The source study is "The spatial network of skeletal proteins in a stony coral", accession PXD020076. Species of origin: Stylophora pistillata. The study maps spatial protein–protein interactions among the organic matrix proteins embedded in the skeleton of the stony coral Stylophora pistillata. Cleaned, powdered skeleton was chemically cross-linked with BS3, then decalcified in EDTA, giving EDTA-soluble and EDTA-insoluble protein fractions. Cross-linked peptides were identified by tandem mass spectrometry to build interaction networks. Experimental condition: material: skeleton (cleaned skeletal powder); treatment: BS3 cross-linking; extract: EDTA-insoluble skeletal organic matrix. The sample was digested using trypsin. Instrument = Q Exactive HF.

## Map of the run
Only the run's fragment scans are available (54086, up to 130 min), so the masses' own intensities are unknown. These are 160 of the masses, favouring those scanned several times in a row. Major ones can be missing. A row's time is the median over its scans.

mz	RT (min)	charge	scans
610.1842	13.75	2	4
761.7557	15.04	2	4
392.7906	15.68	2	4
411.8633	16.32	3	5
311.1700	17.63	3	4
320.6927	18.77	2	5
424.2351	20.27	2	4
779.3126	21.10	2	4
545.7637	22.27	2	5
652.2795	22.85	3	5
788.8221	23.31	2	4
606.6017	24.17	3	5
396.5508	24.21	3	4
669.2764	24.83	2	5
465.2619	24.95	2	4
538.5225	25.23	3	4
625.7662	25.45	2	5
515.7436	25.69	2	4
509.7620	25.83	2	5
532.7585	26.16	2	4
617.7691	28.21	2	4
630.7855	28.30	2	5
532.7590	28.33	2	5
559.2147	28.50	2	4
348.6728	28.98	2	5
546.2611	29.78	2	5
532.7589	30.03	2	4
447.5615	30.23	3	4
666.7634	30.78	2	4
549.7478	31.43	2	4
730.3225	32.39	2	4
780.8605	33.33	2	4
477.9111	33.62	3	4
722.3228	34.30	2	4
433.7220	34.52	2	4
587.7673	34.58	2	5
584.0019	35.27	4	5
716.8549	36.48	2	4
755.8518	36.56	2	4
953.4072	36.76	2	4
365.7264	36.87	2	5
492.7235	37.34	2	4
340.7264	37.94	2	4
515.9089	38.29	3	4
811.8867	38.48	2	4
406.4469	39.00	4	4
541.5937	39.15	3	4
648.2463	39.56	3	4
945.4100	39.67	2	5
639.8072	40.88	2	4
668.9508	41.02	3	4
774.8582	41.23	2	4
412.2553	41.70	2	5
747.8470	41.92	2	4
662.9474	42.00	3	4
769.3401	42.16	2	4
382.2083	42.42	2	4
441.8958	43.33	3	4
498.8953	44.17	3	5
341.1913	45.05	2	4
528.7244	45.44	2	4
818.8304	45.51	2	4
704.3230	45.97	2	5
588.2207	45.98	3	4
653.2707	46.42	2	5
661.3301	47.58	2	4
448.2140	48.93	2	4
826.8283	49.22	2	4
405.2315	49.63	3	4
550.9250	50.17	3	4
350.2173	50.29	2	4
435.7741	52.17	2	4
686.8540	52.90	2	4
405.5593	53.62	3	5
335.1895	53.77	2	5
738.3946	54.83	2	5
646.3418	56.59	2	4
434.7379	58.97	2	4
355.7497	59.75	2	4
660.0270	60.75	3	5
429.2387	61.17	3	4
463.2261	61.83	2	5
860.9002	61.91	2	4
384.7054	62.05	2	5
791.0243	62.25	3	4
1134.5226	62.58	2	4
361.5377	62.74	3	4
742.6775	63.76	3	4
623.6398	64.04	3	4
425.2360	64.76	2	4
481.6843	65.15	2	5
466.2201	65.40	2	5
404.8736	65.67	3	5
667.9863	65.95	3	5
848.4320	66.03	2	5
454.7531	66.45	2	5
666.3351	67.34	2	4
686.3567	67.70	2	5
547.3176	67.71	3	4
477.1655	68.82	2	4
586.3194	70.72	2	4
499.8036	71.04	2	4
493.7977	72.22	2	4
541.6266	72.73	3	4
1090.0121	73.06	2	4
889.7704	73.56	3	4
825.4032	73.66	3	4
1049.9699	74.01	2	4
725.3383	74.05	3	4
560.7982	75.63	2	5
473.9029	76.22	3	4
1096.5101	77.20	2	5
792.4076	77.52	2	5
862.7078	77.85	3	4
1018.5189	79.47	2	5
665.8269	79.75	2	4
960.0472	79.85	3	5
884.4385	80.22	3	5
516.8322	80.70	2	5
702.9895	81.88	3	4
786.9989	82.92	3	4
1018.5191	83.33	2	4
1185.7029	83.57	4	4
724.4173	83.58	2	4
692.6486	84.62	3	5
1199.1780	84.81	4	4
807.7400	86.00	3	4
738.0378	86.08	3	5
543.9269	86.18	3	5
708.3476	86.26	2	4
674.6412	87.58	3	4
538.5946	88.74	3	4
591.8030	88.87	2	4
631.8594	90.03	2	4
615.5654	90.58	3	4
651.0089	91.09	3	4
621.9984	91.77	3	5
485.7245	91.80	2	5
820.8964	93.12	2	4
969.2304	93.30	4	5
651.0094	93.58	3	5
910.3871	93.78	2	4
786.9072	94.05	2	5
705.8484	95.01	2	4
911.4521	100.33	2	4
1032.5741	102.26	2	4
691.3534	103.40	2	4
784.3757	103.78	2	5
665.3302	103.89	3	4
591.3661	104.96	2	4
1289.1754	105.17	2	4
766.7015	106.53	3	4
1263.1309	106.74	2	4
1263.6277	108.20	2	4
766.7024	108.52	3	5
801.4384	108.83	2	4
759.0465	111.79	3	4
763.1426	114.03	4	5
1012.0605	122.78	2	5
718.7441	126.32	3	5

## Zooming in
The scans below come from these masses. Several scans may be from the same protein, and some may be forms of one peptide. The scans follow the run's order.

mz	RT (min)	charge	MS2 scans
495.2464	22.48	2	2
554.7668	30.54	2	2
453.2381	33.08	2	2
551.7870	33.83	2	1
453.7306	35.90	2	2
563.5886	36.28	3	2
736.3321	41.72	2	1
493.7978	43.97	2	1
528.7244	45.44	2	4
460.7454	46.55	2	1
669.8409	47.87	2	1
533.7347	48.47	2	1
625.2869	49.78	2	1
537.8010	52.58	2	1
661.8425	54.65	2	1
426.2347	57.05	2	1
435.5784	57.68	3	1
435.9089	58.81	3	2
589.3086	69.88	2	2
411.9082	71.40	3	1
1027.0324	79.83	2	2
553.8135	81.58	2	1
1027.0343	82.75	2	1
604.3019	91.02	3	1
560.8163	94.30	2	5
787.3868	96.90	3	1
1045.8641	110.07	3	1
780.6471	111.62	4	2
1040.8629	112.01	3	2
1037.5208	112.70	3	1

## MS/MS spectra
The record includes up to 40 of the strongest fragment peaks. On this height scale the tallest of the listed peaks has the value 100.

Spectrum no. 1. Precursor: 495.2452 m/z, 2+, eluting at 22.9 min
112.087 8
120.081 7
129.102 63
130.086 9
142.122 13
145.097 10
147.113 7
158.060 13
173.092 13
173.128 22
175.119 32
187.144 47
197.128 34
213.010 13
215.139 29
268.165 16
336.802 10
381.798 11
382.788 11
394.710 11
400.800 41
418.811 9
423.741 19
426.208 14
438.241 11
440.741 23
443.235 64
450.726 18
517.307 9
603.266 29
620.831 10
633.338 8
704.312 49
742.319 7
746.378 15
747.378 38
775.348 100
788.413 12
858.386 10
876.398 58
Assignments:
Imm-R-NH3 112.087
internal TA-CO 145.097
internal TA 173.092
y1 175.119
a2 187.144
b2-H2O 197.128
b2 215.139
b3-H2O 268.165
y4-NH3 426.208
y4 443.235
y5 603.266
y6 704.312
y7 775.348
y8-H2O 858.386
y8 876.398
Sequence: LTATC(cam)PGNR
Conf.: 50%
Alternative assignments: ITATC(cam)PGNR [50%]
I/L variants: identical fragment masses.
Protein: carbonic anhydrase (CA2, C0IX24)

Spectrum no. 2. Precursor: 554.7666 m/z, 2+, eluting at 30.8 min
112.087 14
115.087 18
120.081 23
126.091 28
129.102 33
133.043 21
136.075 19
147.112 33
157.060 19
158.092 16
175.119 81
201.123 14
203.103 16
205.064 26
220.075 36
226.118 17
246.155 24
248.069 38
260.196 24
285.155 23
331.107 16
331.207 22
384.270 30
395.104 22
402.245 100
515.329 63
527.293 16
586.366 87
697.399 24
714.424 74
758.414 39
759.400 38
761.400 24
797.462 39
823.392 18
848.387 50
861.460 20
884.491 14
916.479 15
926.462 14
Assignments:
Imm-R-NH3 112.087
a1 133.043
y1-NH3 158.092
y1 175.119
a2 220.075
y2 246.155
b2 248.069
b3-CH4SO 331.107
b3 395.104
y4 402.245
y5 515.329
y6 586.366
y7-NH3 697.399
y7 714.424
y8-CH4SO 797.462
y8 861.460
y9-CH4SO 884.491
Sequence: C(cam)SM(ox)QAIGVAR
Conf.: 99%
Protein: Protein sidekick-2 (SDK2, A0A2B4SHJ2)

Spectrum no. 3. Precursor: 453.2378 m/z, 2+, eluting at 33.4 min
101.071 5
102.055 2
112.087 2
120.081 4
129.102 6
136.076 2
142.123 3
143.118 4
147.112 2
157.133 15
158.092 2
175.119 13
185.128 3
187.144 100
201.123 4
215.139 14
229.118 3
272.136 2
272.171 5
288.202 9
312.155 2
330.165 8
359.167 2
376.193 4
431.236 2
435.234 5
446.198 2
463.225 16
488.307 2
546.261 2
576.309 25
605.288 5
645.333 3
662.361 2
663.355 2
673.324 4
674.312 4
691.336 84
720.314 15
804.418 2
Assignments:
Imm-R-NH3 112.087
y1-NH3 158.092
y1 175.119
a2 187.144
internal LS 201.123
b2 215.139
internal ID 229.118
y2-NH3 272.136
b3-H2O 312.155
b3 330.165
y3-NH3 359.167
y3 376.193
y4-NH3 446.198
y4 463.225
y5 576.309
y6-H2O 673.324
y6-NH3 674.312
y6 691.336
y7 804.418
Sequence: TIDLSSNR
Conf.: 99%
Protein: Leucine-rich repeat-containing protein 3 (lrrc3, A0A2B4SIJ0)

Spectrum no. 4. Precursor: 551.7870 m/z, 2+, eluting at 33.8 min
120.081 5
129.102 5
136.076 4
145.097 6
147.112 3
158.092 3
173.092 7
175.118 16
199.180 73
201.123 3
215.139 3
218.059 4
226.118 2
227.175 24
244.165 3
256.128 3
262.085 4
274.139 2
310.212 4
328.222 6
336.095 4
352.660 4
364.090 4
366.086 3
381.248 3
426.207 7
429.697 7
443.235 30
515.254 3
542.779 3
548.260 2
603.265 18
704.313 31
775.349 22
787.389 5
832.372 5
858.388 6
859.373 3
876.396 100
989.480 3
Assignments:
internal TA-CO 145.097
y1-NH3 158.092
internal TA 173.092
y1 175.118
a2 199.180
internal LT 215.139
b2 227.175
internal TAT-H2O 256.128
internal TC(cam) 262.085
internal TAT 274.139
b3-H2O 310.212
b3 328.222
y6++ 352.660
b4-H2O 381.248
y4-NH3 426.207
y8-H2O++ 429.697
y4 443.235
precursor-H2O++ 542.779
y5 603.265
y6 704.313
y7 775.349
y8-H2O 858.388
y8-NH3 859.373
y8 876.396
y9 989.480
Sequence: LLTATC(cam)PGNR
Conf.: 50%
Alternative assignments: LITATC(cam)PGNR [50%]
I/L variants: identical fragment masses.
Protein: carbonic anhydrase (CA2, C0IX24)

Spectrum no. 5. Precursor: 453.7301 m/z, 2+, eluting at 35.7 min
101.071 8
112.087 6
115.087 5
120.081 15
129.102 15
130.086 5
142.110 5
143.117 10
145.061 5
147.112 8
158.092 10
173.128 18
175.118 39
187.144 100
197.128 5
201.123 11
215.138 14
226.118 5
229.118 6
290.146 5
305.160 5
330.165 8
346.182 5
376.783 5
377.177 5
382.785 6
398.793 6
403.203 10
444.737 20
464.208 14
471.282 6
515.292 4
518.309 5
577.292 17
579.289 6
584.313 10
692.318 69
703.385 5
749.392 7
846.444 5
Compared with scan 3, the neutral mass is about 0.98 Da heavier. Shared peaks include that scan's b2, b3 and y1. Moved by the same mass: that scan's y3 to 377.177, y4 to 464.208, y5 to 577.292, y6 to 692.318.
Assignments:
Imm-R-NH3 112.087
y1-NH3 158.092
internal LS-CO 173.128
y1 175.118
a2 187.144
b2-H2O 197.128
internal LS 201.123
b2 215.138
internal ID 229.118
y2 290.146
b3 330.165
y3 377.177
y7++ 403.203
y4 464.208
y5 577.292
y6 692.318
Sequence: TIDLSSN(deam)R
Conf.: 99%
Protein: Leucine-rich repeat-containing protein 3 (lrrc3, A0A2B4SIJ0)

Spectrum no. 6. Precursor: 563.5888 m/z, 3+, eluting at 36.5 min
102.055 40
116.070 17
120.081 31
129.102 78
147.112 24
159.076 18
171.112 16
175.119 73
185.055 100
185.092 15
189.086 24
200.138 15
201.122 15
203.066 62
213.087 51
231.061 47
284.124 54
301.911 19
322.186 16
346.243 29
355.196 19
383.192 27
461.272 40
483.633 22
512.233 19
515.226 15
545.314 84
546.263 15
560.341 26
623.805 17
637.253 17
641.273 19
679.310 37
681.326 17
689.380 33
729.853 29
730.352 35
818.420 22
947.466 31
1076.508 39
Assignments:
Imm-E 102.055
y1-H2O 129.102
y1 147.112
a2 203.066
b2 231.061
internal PDA 284.124
y3 346.243
internal PDAV 383.192
y4 461.272
internal PDAVE 512.233
y5 560.341
y11++ 623.805
internal PDAVEE 641.273
y12++ 681.326
y6 689.380
y13++ 729.853
y13++ iso1 730.352
y7 818.420
y8 947.466
y9 1076.508
Sequence: DDPDAVEEEEVDAKK
Conf.: 99%
Protein: carbonic anhydrase (CA2, C0IX24)

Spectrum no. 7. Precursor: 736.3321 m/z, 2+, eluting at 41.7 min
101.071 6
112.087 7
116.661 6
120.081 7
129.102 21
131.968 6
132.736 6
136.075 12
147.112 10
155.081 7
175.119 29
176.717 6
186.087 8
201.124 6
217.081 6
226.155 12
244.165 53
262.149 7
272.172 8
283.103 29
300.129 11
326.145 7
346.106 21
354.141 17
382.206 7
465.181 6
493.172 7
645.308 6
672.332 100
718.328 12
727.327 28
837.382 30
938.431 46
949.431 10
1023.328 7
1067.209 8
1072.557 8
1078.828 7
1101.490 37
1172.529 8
Assignments:
a1 101.071
Imm-R-NH3 112.087
Imm-Y 136.075
y1 175.119
b2 186.087
y2 262.149
b3-NH3 283.103
b3 300.129
b4-NH3 354.141
precursor-H2O++ 727.327
y7 837.382
y8 938.431
y9 1101.490
y10 1172.529
Sequence: QGNAYTGW(diox)NSVSR
Conf.: 85%
Protein: Collagen triple helix repeat-containing protein 1 (Cthrc1, A0A2B4SSN4)

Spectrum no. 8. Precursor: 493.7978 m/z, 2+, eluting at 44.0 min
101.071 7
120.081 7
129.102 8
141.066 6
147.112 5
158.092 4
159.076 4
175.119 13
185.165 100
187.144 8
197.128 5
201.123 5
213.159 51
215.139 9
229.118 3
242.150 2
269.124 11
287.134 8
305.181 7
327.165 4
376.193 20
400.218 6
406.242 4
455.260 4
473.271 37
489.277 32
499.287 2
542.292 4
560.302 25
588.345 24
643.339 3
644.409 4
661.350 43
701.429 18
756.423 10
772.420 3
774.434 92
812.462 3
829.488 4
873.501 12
Assignments:
y1-H2O 129.102
internal GT-H2O 141.066
y1 147.112
internal GT 159.076
a2 185.165
internal LT-CO 187.144
internal LT-H2O 197.128
b2 213.159
internal LT 215.139
y3 305.181
internal PAGT 327.165
y5-H2O 455.260
y5 473.271
y6-H2O 542.292
y6 560.302
y7-H2O 643.339
y7 661.350
y8-H2O 756.423
y8 774.434
y9 873.501
Sequence: IVLTSPAGTK
Conf.: 99%
Protein: PC3-like endoprotease variant B (AWC38_SpisGene18520, A0A2B4RLD7)

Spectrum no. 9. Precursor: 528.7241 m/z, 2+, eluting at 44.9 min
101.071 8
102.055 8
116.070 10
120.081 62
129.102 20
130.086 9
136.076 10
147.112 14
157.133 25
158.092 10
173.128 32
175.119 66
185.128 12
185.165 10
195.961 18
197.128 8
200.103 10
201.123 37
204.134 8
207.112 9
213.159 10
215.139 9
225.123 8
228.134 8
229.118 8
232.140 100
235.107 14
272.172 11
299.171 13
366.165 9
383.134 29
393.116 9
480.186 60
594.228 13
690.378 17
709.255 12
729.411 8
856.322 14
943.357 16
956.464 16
Assignments:
Imm-F 120.081
y1-NH3 158.092
a2 173.128
y1 175.119
b2 201.123
internal SF-CO 207.112
y2 232.140
internal SF 235.107
y3 383.134
y4 480.186
y5 594.228
y6 709.255
y7 856.322
y8 943.357
Sequence: ISFDNPC(triox)GR
Conf.: 90%
Protein: carbonic anhydrase (CA2, C0IX24)

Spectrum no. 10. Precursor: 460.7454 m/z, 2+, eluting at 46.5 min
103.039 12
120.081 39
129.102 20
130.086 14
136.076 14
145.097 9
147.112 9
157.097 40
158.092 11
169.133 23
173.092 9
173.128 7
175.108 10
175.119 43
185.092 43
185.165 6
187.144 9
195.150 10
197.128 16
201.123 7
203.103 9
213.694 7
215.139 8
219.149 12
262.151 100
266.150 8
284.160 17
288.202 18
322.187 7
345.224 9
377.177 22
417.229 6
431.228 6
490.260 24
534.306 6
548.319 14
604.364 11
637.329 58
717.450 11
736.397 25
Assignments:
Imm-F 120.081
a2 157.097
y1-NH3 158.092
internal PV-CO 169.133
y1 175.119
b2 185.092
internal PV 197.128
y2 262.151
b3-H2O 266.150
b3 284.160
y3 377.177
y7++ 417.229
b4 431.228
y4 490.260
y5 637.329
y6 736.397
Sequence: SPVFIN(deam)SR
Conf.: 99%
Protein: Calpain-9 (Capn9, A0A2B4RM86)

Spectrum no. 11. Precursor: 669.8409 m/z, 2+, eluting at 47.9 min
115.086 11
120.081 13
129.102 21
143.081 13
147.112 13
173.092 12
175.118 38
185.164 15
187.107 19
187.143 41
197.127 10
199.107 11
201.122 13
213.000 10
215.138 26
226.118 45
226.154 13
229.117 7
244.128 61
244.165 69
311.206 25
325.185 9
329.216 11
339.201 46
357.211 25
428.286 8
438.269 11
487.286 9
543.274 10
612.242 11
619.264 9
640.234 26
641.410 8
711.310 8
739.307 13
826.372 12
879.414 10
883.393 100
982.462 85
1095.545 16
Assignments: no assignments
Sequence: not identified

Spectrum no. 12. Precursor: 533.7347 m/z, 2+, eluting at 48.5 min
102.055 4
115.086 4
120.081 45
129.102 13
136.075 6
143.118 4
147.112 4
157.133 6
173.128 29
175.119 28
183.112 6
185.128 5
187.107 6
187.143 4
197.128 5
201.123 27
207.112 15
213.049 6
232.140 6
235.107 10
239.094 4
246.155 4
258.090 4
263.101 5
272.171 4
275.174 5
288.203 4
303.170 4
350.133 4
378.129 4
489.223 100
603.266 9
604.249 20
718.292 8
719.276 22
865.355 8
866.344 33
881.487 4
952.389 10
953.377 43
Compared with scan 9, this peptide measures about 10.02 Da heavier. Shared peaks include scan 9's b2, y1 and y2. Moved by the same mass: that scan's y5 to 604.249, y6 to 719.276, y7 to 866.344, y8 to 953.377.
Assignments:
Imm-F 120.081
a2 173.128
y1 175.119
b2-H2O 183.112
b2 201.123
internal SF-CO 207.112
y2 232.140
internal SF 235.107
internal PC(cam) 258.090
internal FD 263.101
internal SFD 350.133
internal FDN(deam) 378.129
y4 489.223
y5 604.249
y6 719.276
y7 866.344
y8 953.377
Sequence: ISFDN(deam)PC(cam)GR
Conf.: 99%
Protein: carbonic anhydrase (CA2, C0IX24)

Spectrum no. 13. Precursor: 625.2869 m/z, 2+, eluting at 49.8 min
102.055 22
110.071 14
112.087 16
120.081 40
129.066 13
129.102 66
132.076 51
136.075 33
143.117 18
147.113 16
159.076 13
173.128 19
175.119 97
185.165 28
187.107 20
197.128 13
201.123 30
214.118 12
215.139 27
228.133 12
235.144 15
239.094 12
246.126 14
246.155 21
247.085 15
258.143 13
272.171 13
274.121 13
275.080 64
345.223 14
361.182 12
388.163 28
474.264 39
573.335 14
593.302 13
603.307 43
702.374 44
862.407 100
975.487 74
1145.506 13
Assignments:
Imm-E 102.055
Imm-R-NH3 112.087
y1 175.119
internal C(cam)L-CO 246.126
y2 246.155
a2 247.085
internal C(cam)L 274.121
b2 275.080
y3 345.223
b3 388.163
y4 474.264
y5 603.307
y6 702.374
y7 862.407
y8 975.487
Sequence: NC(cam)LC(cam)VEEVAR
Conf.: 99%
Protein: HHIP-like protein 2 (Hhipl2, A0A2B4SQ54)

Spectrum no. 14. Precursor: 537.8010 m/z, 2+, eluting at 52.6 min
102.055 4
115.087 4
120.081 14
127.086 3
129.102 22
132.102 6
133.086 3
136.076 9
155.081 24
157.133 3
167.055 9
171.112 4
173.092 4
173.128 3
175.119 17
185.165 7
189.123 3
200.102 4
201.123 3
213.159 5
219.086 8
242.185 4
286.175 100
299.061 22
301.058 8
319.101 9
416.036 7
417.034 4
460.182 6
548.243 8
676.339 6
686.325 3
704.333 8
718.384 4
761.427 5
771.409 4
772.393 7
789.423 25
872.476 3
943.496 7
Assignments:
internal PG-CO 127.086
y1 132.102
Imm-Y 136.076
internal PG 155.081
y2-H2O 171.112
y2 189.123
internal AQ 200.102
b2 242.185
y3 286.175
b7 718.384
a8 761.427
b8-H2O 771.409
b8-NH3 772.393
b8 789.423
b10 943.496
Sequence: LKAQYGGAPGL
Conf.: 99%
Protein: carbonic anhydrase (CA2, C0IX24)

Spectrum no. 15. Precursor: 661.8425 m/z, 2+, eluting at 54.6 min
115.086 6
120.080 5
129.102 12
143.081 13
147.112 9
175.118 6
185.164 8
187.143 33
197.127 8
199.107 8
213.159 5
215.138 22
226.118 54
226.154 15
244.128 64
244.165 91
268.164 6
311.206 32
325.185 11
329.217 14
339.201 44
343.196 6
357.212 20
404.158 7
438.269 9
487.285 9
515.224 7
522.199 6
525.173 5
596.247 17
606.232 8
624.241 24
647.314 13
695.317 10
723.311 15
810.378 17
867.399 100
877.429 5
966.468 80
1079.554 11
Assignments:
a2 115.086
y1-H2O 129.102
b2 143.081
y1 147.112
internal IV-CO 185.164
internal TI-CO 187.143
internal VP 197.127
internal IV 213.159
internal TI 215.138
b3-H2O 226.118
y2-H2O 226.154
b3 244.128
y2 244.165
a4 329.217
b4-H2O 339.201
b4 357.212
internal C(cam)SGV 404.158
b5-H2O 438.269
y5 487.285
y6 647.314
y7 810.378
y8 867.399
y9 966.468
y10 1079.554
Sequence: AATIVGYC(cam)SGVPK
Conf.: 99%
Protein: Collagen triple helix repeat-containing protein 1 (Cthrc1, A0A2B4SSN4)

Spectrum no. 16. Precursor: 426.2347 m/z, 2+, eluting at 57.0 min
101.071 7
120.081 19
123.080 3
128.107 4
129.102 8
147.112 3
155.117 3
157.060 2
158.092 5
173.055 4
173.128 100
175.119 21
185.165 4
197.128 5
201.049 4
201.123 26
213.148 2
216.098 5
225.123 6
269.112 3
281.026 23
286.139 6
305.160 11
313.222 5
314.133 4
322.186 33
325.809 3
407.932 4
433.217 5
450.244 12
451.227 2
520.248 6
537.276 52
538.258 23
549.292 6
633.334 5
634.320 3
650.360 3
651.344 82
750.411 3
Assignments:
Imm-F 120.081
y1-NH3 158.092
a2 173.128
y1 175.119
b2 201.123
y2-NH3 305.160
y2 322.186
y3-H2O 433.217
y3 451.227
y4-H2O 520.248
y4 538.258
y5-H2O 633.334
y5-NH3 634.320
y5 651.344
y6 750.411
Sequence: TVLSEFR
Conf.: 98%
Protein: HHIP-like protein 2 (Hhipl2, A0A2B4SQ54)

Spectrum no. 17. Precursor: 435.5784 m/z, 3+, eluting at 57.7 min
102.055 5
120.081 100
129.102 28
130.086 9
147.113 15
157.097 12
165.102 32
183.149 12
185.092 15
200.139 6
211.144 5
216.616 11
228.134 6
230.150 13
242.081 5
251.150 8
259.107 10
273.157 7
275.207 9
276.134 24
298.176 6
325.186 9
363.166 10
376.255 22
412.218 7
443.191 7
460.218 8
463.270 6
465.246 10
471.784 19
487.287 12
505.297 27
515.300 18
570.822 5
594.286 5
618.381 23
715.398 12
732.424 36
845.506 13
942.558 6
Assignments:
Imm-E 102.055
Imm-F 120.081
y1-H2O 129.102
y1-NH3 130.086
y1 147.113
internal SP-CO 157.097
internal PI-CO 183.149
internal SP 185.092
internal IN-CO 200.139
internal PI 211.144
internal IN 228.134
internal TK 230.150
b2-NH3 259.107
y2 275.207
b2 276.134
internal SPI 298.176
internal PIN 325.186
b3 363.166
y3 376.255
internal SPIN 412.218
b4-NH3 443.191
b4 460.218
y8-NH3++ 463.270
y8++ 471.784
y4-H2O 487.287
y4 505.297
y9++ 515.300
y5 618.381
y6-NH3 715.398
y6 732.424
y7 845.506
y8 942.558
Sequence: FQSPINIETKK
Conf.: 99%
Protein: carbonic anhydrase (CA2, C0IX24)

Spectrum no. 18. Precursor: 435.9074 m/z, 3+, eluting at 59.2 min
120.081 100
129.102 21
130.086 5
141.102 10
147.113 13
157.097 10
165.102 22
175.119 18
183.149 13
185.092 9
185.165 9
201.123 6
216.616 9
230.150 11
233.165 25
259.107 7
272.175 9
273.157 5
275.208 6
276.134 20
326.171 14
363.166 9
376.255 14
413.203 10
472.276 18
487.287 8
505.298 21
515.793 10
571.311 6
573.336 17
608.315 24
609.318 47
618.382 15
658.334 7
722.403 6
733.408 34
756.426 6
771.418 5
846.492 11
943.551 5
Relative to scan 17, the neutral mass is about 0.99 Da heavier. Recurring here: that scan's b2, b3, y1, y2, y3, y4 and y5. Shifted by that mass, divided by the ion's charge: that scan's y6 to 733.408, y7 to 846.492, y8 to 943.551, y8++ to 472.276, y9++ to 515.793.
Assignments:
Imm-F 120.081
y1-H2O 129.102
y1-NH3 130.086
y1 147.113
internal SP-CO 157.097
internal SP 185.092
internal TK 230.150
b2-NH3 259.107
y2 275.208
b2 276.134
internal PIN(deam) 326.171
b3 363.166
y3 376.255
internal SPIN(deam) 413.203
y8++ 472.276
y4-H2O 487.287
y4 505.298
y9++ 515.793
y10-NH3++ 571.311
y5 618.382
y6 733.408
y7 846.492
y8 943.551
Sequence: FQSPIN(deam)IETKK
Conf.: 99%
Protein: carbonic anhydrase (CA2, C0IX24)

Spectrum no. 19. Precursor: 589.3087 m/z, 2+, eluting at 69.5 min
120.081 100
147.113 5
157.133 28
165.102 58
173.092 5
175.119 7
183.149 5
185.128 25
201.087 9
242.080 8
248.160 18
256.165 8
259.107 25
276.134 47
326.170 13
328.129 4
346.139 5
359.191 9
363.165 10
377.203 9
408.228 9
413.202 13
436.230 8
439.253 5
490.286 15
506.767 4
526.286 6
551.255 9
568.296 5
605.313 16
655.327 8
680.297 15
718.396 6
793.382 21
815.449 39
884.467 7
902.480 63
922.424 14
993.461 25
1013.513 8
Compared with scan 18, the neutral mass is about 128.10 Da lighter. The peaks in common include that scan's b2, b3 and y1. Moved by the same mass: scan 18's y3 to 248.160 (y2 here), y4 to 377.203 (y3 here), y5 to 490.286 (y4 here), y6 to 605.313 (y5 here), y7 to 718.396 (y6 here).
Assignments:
Imm-F 120.081
y1 147.113
y2 248.160
b2-NH3 259.107
b2 276.134
internal PIN(deam) 326.170
b3-NH3 346.139
y3-H2O 359.191
b3 363.165
y3 377.203
y7++ 408.228
internal SPIN(deam) 413.202
internal PIN(deam)I 439.253
y4 490.286
y9-H2O++ 506.767
internal PIN(deam)IE 568.296
y5 605.313
y6 718.396
y7 815.449
y8-H2O 884.467
y8 902.480
Sequence: FQSPIN(deam)IETK
Conf.: 99%
Protein: carbonic anhydrase (CA2, C0IX24)

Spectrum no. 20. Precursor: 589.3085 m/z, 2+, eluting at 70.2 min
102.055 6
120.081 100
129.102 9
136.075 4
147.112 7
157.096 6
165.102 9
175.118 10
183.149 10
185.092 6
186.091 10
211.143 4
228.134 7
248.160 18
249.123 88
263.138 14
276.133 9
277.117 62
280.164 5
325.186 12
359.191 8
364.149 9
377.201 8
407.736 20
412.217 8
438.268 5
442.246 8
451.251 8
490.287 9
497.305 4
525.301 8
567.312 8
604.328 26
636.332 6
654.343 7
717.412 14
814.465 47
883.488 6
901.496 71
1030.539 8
Same precursor as scan 19. A modification may sit on another residue here, which would move the fragments between the two sites. Shared peaks include scan 19's y1, y2, y3 and y4.
Assignments:
Imm-E 102.055
Imm-F 120.081
y1-H2O 129.102
y1 147.112
internal SP-CO 157.096
internal PI-CO 183.149
internal SP 185.092
internal PI 211.143
internal IN 228.134
y2 248.160
a2 249.123
b2 277.117
internal PIN 325.186
y3-H2O 359.191
b3 364.149
y3 377.201
y7++ 407.736
internal SPIN 412.217
internal PINI 438.268
y8-H2O++ 442.246
y8++ 451.251
y4 490.287
internal PINIE 567.312
y5 604.328
y6 717.412
y7 814.465
y8-H2O 883.488
y8 901.496
y9 1030.539
Sequence: FQ(deam)SPINIETK
Conf.: 99%
Protein: carbonic anhydrase (CA2, C0IX24)

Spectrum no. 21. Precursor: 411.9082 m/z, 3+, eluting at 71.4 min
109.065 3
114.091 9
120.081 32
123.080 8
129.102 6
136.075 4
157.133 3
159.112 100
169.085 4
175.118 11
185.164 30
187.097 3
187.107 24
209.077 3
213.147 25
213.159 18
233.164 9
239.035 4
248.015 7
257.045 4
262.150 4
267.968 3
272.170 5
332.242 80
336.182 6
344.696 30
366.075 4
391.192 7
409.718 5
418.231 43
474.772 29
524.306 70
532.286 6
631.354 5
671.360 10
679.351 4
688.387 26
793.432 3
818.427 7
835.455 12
Assignments:
Imm-F 120.081
Imm-Y 136.075
a2 159.112
y1 175.118
internal VI-CO 185.164
b2 187.107
internal VI 213.159
y2 272.170
y5-NH3++ 336.182
y5++ 344.696
y6-NH3++ 409.718
y6++ 418.231
y7++ 474.772
y8++ 524.306
y5-NH3 671.360
y5 688.387
y6-NH3 818.427
y6 835.455
Sequence: SVVIFPYRPR
Conf.: 99%
Protein: DNA-directed RNA polymerase subunit beta (POLR3B, A0A2B4RJ38)

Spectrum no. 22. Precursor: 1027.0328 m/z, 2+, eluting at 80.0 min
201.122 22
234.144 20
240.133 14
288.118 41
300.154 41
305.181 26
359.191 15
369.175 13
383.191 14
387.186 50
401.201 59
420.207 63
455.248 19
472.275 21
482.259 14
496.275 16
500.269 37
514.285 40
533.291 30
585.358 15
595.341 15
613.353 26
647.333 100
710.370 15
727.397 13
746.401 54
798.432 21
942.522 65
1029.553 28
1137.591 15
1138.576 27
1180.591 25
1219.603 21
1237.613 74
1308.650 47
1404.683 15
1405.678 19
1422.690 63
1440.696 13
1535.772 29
Assignments: no assignments
Sequence: unknown

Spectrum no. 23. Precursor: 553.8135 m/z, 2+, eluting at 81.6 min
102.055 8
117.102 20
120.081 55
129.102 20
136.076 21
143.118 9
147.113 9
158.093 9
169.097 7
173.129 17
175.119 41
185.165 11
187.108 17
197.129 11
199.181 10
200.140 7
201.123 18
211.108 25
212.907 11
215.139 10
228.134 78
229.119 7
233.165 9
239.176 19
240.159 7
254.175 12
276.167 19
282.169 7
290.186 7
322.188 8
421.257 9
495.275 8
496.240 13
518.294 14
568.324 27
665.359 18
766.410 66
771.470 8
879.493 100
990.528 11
Assignments:
Imm-E 102.055
Imm-F 120.081
y1-NH3 158.093
y1 175.119
internal IT-H2O 197.129
a2 200.140
b2-NH3 211.108
internal IT 215.139
b2 228.134
y2 276.167
y8-H2O++ 495.275
y4 518.294
y5 665.359
y6 766.410
y7 879.493
y8-NH3 990.528
Sequence: VQITFLETR
Conf.: 99%
Protein: CUB domain-containing protein (AWC38_SpisGene5001, A0A2B4SHM0)

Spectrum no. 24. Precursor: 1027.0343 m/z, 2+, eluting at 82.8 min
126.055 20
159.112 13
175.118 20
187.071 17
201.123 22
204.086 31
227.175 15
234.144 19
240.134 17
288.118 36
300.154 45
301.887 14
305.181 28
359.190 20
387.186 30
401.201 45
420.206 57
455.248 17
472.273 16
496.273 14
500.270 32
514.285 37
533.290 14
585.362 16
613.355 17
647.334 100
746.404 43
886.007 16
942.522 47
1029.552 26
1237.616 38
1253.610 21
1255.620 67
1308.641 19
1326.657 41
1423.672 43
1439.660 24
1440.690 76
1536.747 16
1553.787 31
Assignments: no assignments
Sequence: no peptide assigned

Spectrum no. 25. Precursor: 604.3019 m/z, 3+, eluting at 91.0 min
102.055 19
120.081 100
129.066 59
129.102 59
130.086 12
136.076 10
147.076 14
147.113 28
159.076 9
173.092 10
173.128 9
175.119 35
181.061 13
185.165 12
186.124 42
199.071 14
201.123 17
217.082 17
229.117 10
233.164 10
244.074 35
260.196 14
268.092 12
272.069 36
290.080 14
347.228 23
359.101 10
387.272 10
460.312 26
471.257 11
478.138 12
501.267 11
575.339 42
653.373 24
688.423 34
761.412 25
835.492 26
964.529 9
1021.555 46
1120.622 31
Assignments:
a1 102.055
Imm-F 120.081
y1-H2O 129.102
y1-NH3 130.086
y1 147.113
internal LS-CO 173.128
internal GK 186.124
internal SE-H2O 199.071
internal LS 201.123
internal SE 217.082
internal LD 229.117
y2 260.196
b2-H2O 272.069
b2 290.080
y3 347.228
b3-H2O 359.101
y4 460.312
y5 575.339
y12++ 653.373
y6 688.423
y14++ 761.412
y7 835.492
y8 964.529
y9 1021.555
y10 1120.622
Sequence: EC(cam)SEGKVGEFLDLSLK
Conf.: 99%
Protein: Uncharacterized protein (AWC38_SpisGene3547, A0A2B4SRX6)

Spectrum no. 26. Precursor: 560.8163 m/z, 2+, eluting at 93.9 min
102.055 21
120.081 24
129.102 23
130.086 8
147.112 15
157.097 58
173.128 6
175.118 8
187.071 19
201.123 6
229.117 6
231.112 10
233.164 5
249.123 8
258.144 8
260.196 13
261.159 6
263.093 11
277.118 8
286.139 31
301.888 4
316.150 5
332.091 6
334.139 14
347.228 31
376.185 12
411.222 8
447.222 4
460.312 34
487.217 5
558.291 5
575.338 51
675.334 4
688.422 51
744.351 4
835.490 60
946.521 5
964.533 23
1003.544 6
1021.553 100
Compared with scan 25, this peptide measures about 690.27 Da lighter. Shared peaks include that scan's y2, y3, y4, y5, y6, y7, y8 and y9.
Assignments:
Imm-E 102.055
Imm-F 120.081
a2 129.102
y1-NH3 130.086
y1 147.112
b2 157.097
internal LS-CO 173.128
internal GE 187.071
internal LS 201.123
internal LD 229.117
internal FL-CO 233.164
internal EF-CO 249.123
a3 258.144
y2 260.196
internal FL 261.159
internal EF 277.118
b3 286.139
internal DLS 316.150
internal GEF 334.139
y3 347.228
internal FLD 376.185
internal GEFL 447.222
y4 460.312
y5 575.338
y6 688.422
y7 835.490
y8-H2O 946.521
y8 964.533
y9-H2O 1003.544
y9 1021.553
Sequence: VGEFLDLSLK
Conf.: 99%
Protein: Uncharacterized protein (AWC38_SpisGene3547, A0A2B4SRX6)

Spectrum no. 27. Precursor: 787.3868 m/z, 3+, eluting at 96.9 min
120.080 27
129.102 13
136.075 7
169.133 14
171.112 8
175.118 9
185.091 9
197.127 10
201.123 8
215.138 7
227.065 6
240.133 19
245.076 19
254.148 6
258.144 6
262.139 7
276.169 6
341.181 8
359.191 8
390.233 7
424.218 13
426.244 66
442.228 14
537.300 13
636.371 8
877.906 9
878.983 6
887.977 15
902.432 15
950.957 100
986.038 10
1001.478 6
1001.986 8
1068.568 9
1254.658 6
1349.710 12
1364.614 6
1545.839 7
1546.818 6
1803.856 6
Assignments:
Imm-F 120.080
y1-H2O 129.102
Imm-Y 136.075
internal LT-H2O 197.127
internal SL 201.123
internal LT 215.138
b3-H2O 240.133
b3 258.144
y2 262.139
internal FK 276.169
b4-H2O 341.181
b4 359.191
y3 390.233
b5-H2O 442.228
y4 537.300
y5 636.371
y14++ 902.432
y15++ 950.957
y16++ 1001.478
y16++ iso1 1001.986
y8 1068.568
y10 1254.658
y14 1803.856
Sequence: GSLTTPPC(cam)YESVTW(diox)IVFKDK
Conf.: 85%
Protein: carbonic anhydrase (CA2, C0IX24)

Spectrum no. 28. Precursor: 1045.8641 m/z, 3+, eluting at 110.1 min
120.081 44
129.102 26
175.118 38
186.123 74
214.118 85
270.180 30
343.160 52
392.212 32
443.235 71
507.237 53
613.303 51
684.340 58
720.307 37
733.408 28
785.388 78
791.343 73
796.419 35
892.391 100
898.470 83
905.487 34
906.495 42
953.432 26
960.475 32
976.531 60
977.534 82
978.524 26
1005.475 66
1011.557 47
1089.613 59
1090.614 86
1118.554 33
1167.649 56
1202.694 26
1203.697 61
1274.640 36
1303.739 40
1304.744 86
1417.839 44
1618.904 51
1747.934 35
Assignments: no assignments
Sequence: none found

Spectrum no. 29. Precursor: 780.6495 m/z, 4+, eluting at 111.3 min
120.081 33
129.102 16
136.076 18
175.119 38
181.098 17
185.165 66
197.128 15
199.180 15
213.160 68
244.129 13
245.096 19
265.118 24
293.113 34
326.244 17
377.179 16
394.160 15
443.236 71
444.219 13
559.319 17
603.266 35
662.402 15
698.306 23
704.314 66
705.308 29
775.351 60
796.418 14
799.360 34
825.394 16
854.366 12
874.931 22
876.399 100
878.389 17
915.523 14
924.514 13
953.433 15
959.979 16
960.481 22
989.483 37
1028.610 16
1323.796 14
Assignments:
Imm-F 120.081
Imm-Y 136.076
y1 175.119
internal VL-CO 185.165
internal VL 213.160
internal DK 244.129
a2 265.118
b2 293.113
internal VLI 326.244
internal TFQ 377.179
b3 394.160
y4 443.236
y5 603.266
y6 704.314
y7 775.351
b15++ 825.394
b7 854.366
b16++ 874.931
y8 876.399
b8 953.433
b18++ 959.979
b18++ iso1 960.481
y9 989.483
Sequence: YETFQNAVDKPDGLAVLGVLITATC(cam)PGNR
Conf.: 99%
Protein: carbonic anhydrase (CA2, C0IX24)

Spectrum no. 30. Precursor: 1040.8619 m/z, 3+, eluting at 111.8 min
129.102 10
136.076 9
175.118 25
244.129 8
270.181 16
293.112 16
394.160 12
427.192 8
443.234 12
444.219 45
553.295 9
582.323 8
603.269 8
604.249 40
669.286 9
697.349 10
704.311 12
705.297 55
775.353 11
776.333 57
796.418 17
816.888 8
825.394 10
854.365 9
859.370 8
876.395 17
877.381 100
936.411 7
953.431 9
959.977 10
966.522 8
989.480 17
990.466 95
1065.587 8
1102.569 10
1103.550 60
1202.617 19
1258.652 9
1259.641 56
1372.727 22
Against scan 29, the neutral mass is about 0.99 Da heavier. Shared peaks include that scan's b2, b3, b7, b8, b15++, b18++ and y1. Shifted by that mass: scan 29's y5 to 604.249, y6 to 705.297, y7 to 776.333, y8 to 877.381, y9 to 990.466.
Assignments:
Imm-Y 136.076
y1 175.118
internal DK 244.129
internal VLG 270.181
b2 293.112
b3 394.160
y4-NH3 427.192
y4 444.219
internal PDGLAV 553.295
y5 604.249
b5 669.286
y6 705.297
y7 776.333
b15++ 825.394
b7 854.365
y8-H2O 859.370
y8 877.381
b8-NH3 936.411
b8 953.431
b18++ 959.977
y9 990.466
y10 1103.550
y11 1202.617
y12 1259.641
y13 1372.727
Sequence: YETFQNAVDKPDGLAVLGVLITATC(cam)PGN(deam)R
Conf.: 95%
Protein: carbonic anhydrase (CA2, C0IX24)

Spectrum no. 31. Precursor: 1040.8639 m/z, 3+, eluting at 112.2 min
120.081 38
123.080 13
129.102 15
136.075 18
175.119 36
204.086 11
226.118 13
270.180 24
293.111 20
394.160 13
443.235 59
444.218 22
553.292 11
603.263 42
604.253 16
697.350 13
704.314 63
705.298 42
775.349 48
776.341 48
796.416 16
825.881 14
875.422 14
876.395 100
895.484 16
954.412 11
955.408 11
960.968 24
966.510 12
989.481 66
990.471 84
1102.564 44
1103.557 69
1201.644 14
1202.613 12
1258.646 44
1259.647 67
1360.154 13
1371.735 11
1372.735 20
The same precursor as scan 30 and at about the same time. A modification may sit on another residue here, which would move the fragments between the two sites. Recurring here: scan 30's b2, b3 and y1.
Assignments:
Imm-F 120.081
Imm-Y 136.075
y1 175.119
internal VLG 270.180
b2 293.111
b3 394.160
y4 443.235
internal PDGLAV 553.292
y5 603.263
y6 704.314
y7 775.349
b15++ 825.881
b16++ 875.422
y8 876.395
b8 954.412
b8 iso1 955.408
y9 989.481
y10 1102.564
y11 1201.644
y12 1258.646
b24++ 1259.647
y13 1371.735
Sequence: YETFQN(deam)AVDKPDGLAVLGVLITATC(cam)PGNR
Conf.: 75%
Alternative assignments: YETFQ(deam)NAVDKPDGLAVLGVLITATC(cam)PGNR [20%]
Positional isomers that this scan does not fully resolve.
Protein: carbonic anhydrase (CA2, C0IX24)

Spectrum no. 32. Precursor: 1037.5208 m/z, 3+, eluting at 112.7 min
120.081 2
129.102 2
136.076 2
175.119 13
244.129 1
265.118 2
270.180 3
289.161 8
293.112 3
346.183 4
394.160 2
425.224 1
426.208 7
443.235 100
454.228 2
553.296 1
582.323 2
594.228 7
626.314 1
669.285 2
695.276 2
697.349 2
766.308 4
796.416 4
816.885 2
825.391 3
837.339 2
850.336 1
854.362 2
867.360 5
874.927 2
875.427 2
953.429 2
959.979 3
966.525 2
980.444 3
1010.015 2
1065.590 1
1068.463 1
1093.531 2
Against scan 29, this peptide measures about 9.03 Da lighter. The peaks in common include scan 29's b3, b7, b8, b15++, b16++, b18++, y1 and y4. Moved by the same mass: that scan's y5 to 594.228, y6 to 695.276, y7 to 766.308, y8 to 867.360, y9 to 980.444.
Assignments:
Imm-F 120.081
Imm-Y 136.076
y1 175.119
internal DK 244.129
a2 265.118
internal VLG 270.180
y2 289.161
b2 293.112
y3 346.183
b3 394.160
y4-H2O 425.224
y4-NH3 426.208
y4 443.235
internal PDGLA 454.228
internal PDGLAV 553.296
y5 594.228
b5 669.285
y6 695.276
y7 766.308
b15-NH3++ 816.885
b15++ 825.391
b7-NH3 837.339
y8-NH3 850.336
b7 854.362
y8 867.360
b16++ 874.927
b16++ iso1 875.427
b8 953.429
b18++ 959.979
y9 980.444
b9 1068.463
y10 1093.531
Sequence: YETFQNAVDKPDGLAVLGVLITATC(triox)PGNR
Conf.: 90%
Protein: carbonic anhydrase (CA2, C0IX24)

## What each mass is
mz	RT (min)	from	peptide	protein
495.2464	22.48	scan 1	LTATC(cam)PGNR (I or L uncertain)	CA2
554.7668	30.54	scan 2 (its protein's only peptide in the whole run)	C(cam)SM(ox)QAIGVAR	SDK2 (rests on one peptide)
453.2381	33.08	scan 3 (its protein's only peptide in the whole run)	TIDLSSNR	lrrc3 (rests on one peptide)
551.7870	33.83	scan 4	LLTATC(cam)PGNR (I or L uncertain)	CA2
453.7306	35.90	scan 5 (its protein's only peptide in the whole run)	TIDLSSN(deam)R	lrrc3 (rests on one peptide)
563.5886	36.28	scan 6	DDPDAVEEEEVDAKK	CA2
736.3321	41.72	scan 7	QGNAYTGW(diox)NSVSR	Cthrc1
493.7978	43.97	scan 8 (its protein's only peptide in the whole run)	IVLTSPAGTK	PC3-like endoprotease variant B (A0A2B4RLD7) (rests on one peptide)
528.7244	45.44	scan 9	ISFDNPC(triox)GR	CA2
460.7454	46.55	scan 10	SPVFIN(deam)SR	Capn9
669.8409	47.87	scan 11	unassigned	-
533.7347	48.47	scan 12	ISFDN(deam)PC(cam)GR	CA2
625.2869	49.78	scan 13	NC(cam)LC(cam)VEEVAR	Hhipl2
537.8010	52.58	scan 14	LKAQYGGAPGL	CA2
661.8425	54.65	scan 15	AATIVGYC(cam)SGVPK	Cthrc1
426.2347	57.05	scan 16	TVLSEFR	Hhipl2
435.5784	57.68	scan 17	FQSPINIETKK	CA2
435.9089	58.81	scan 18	FQSPIN(deam)IETKK	CA2
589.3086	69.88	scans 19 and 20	FQSPIN(deam)IETK	CA2
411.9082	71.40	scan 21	SVVIFPYRPR	POLR3B
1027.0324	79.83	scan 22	unassigned	-
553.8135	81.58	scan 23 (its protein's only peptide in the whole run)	VQITFLETR	CUB domain-containing protein (A0A2B4SHM0) (rests on one peptide)
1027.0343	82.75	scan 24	unassigned	-
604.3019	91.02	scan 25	EC(cam)SEGKVGEFLDLSLK	Uncharacterized protein (A0A2B4SRX6)
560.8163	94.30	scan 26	VGEFLDLSLK	Uncharacterized protein (A0A2B4SRX6)
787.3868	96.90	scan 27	GSLTTPPC(cam)YESVTW(diox)IVFKDK	CA2
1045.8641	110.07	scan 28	unassigned	-
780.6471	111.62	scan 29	YETFQNAVDKPDGLAVLGVLITATC(cam)PGNR	CA2
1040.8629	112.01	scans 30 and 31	YETFQNAVDKPDGLAVLGVLITATC(cam)PGN(deam)R	CA2
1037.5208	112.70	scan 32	YETFQNAVDKPDGLAVLGVLITATC(triox)PGNR	CA2

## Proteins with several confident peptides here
- Scans 1, 4, 6, 9, 12, 14, 17, 18, 19, 20, 27, 29, 30, 31 and 32: 9 peptides of carbonic anhydrase (CA2, C0IX24). These scans cover residues 43-53, 64-72, 146-174, 226-240, 249-268 and 282-292 of its 316 residues.
- Scans 7 and 15: 2 peptides of Collagen triple helix repeat-containing protein 1 (Cthrc1, A0A2B4SSN4). These scans cover residues 162-174 and 191-203 of its 213 residues.
- Scans 13 and 16: 2 peptides of HHIP-like protein 2 (Hhipl2, A0A2B4SQ54). These scans cover residues 198-207 and 311-317 of its 660 residues.
- Scans 25 and 26: 2 peptides of Uncharacterized protein (AWC38_SpisGene3547, A0A2B4SRX6). These scans cover residues 252-267 of its 407 residues.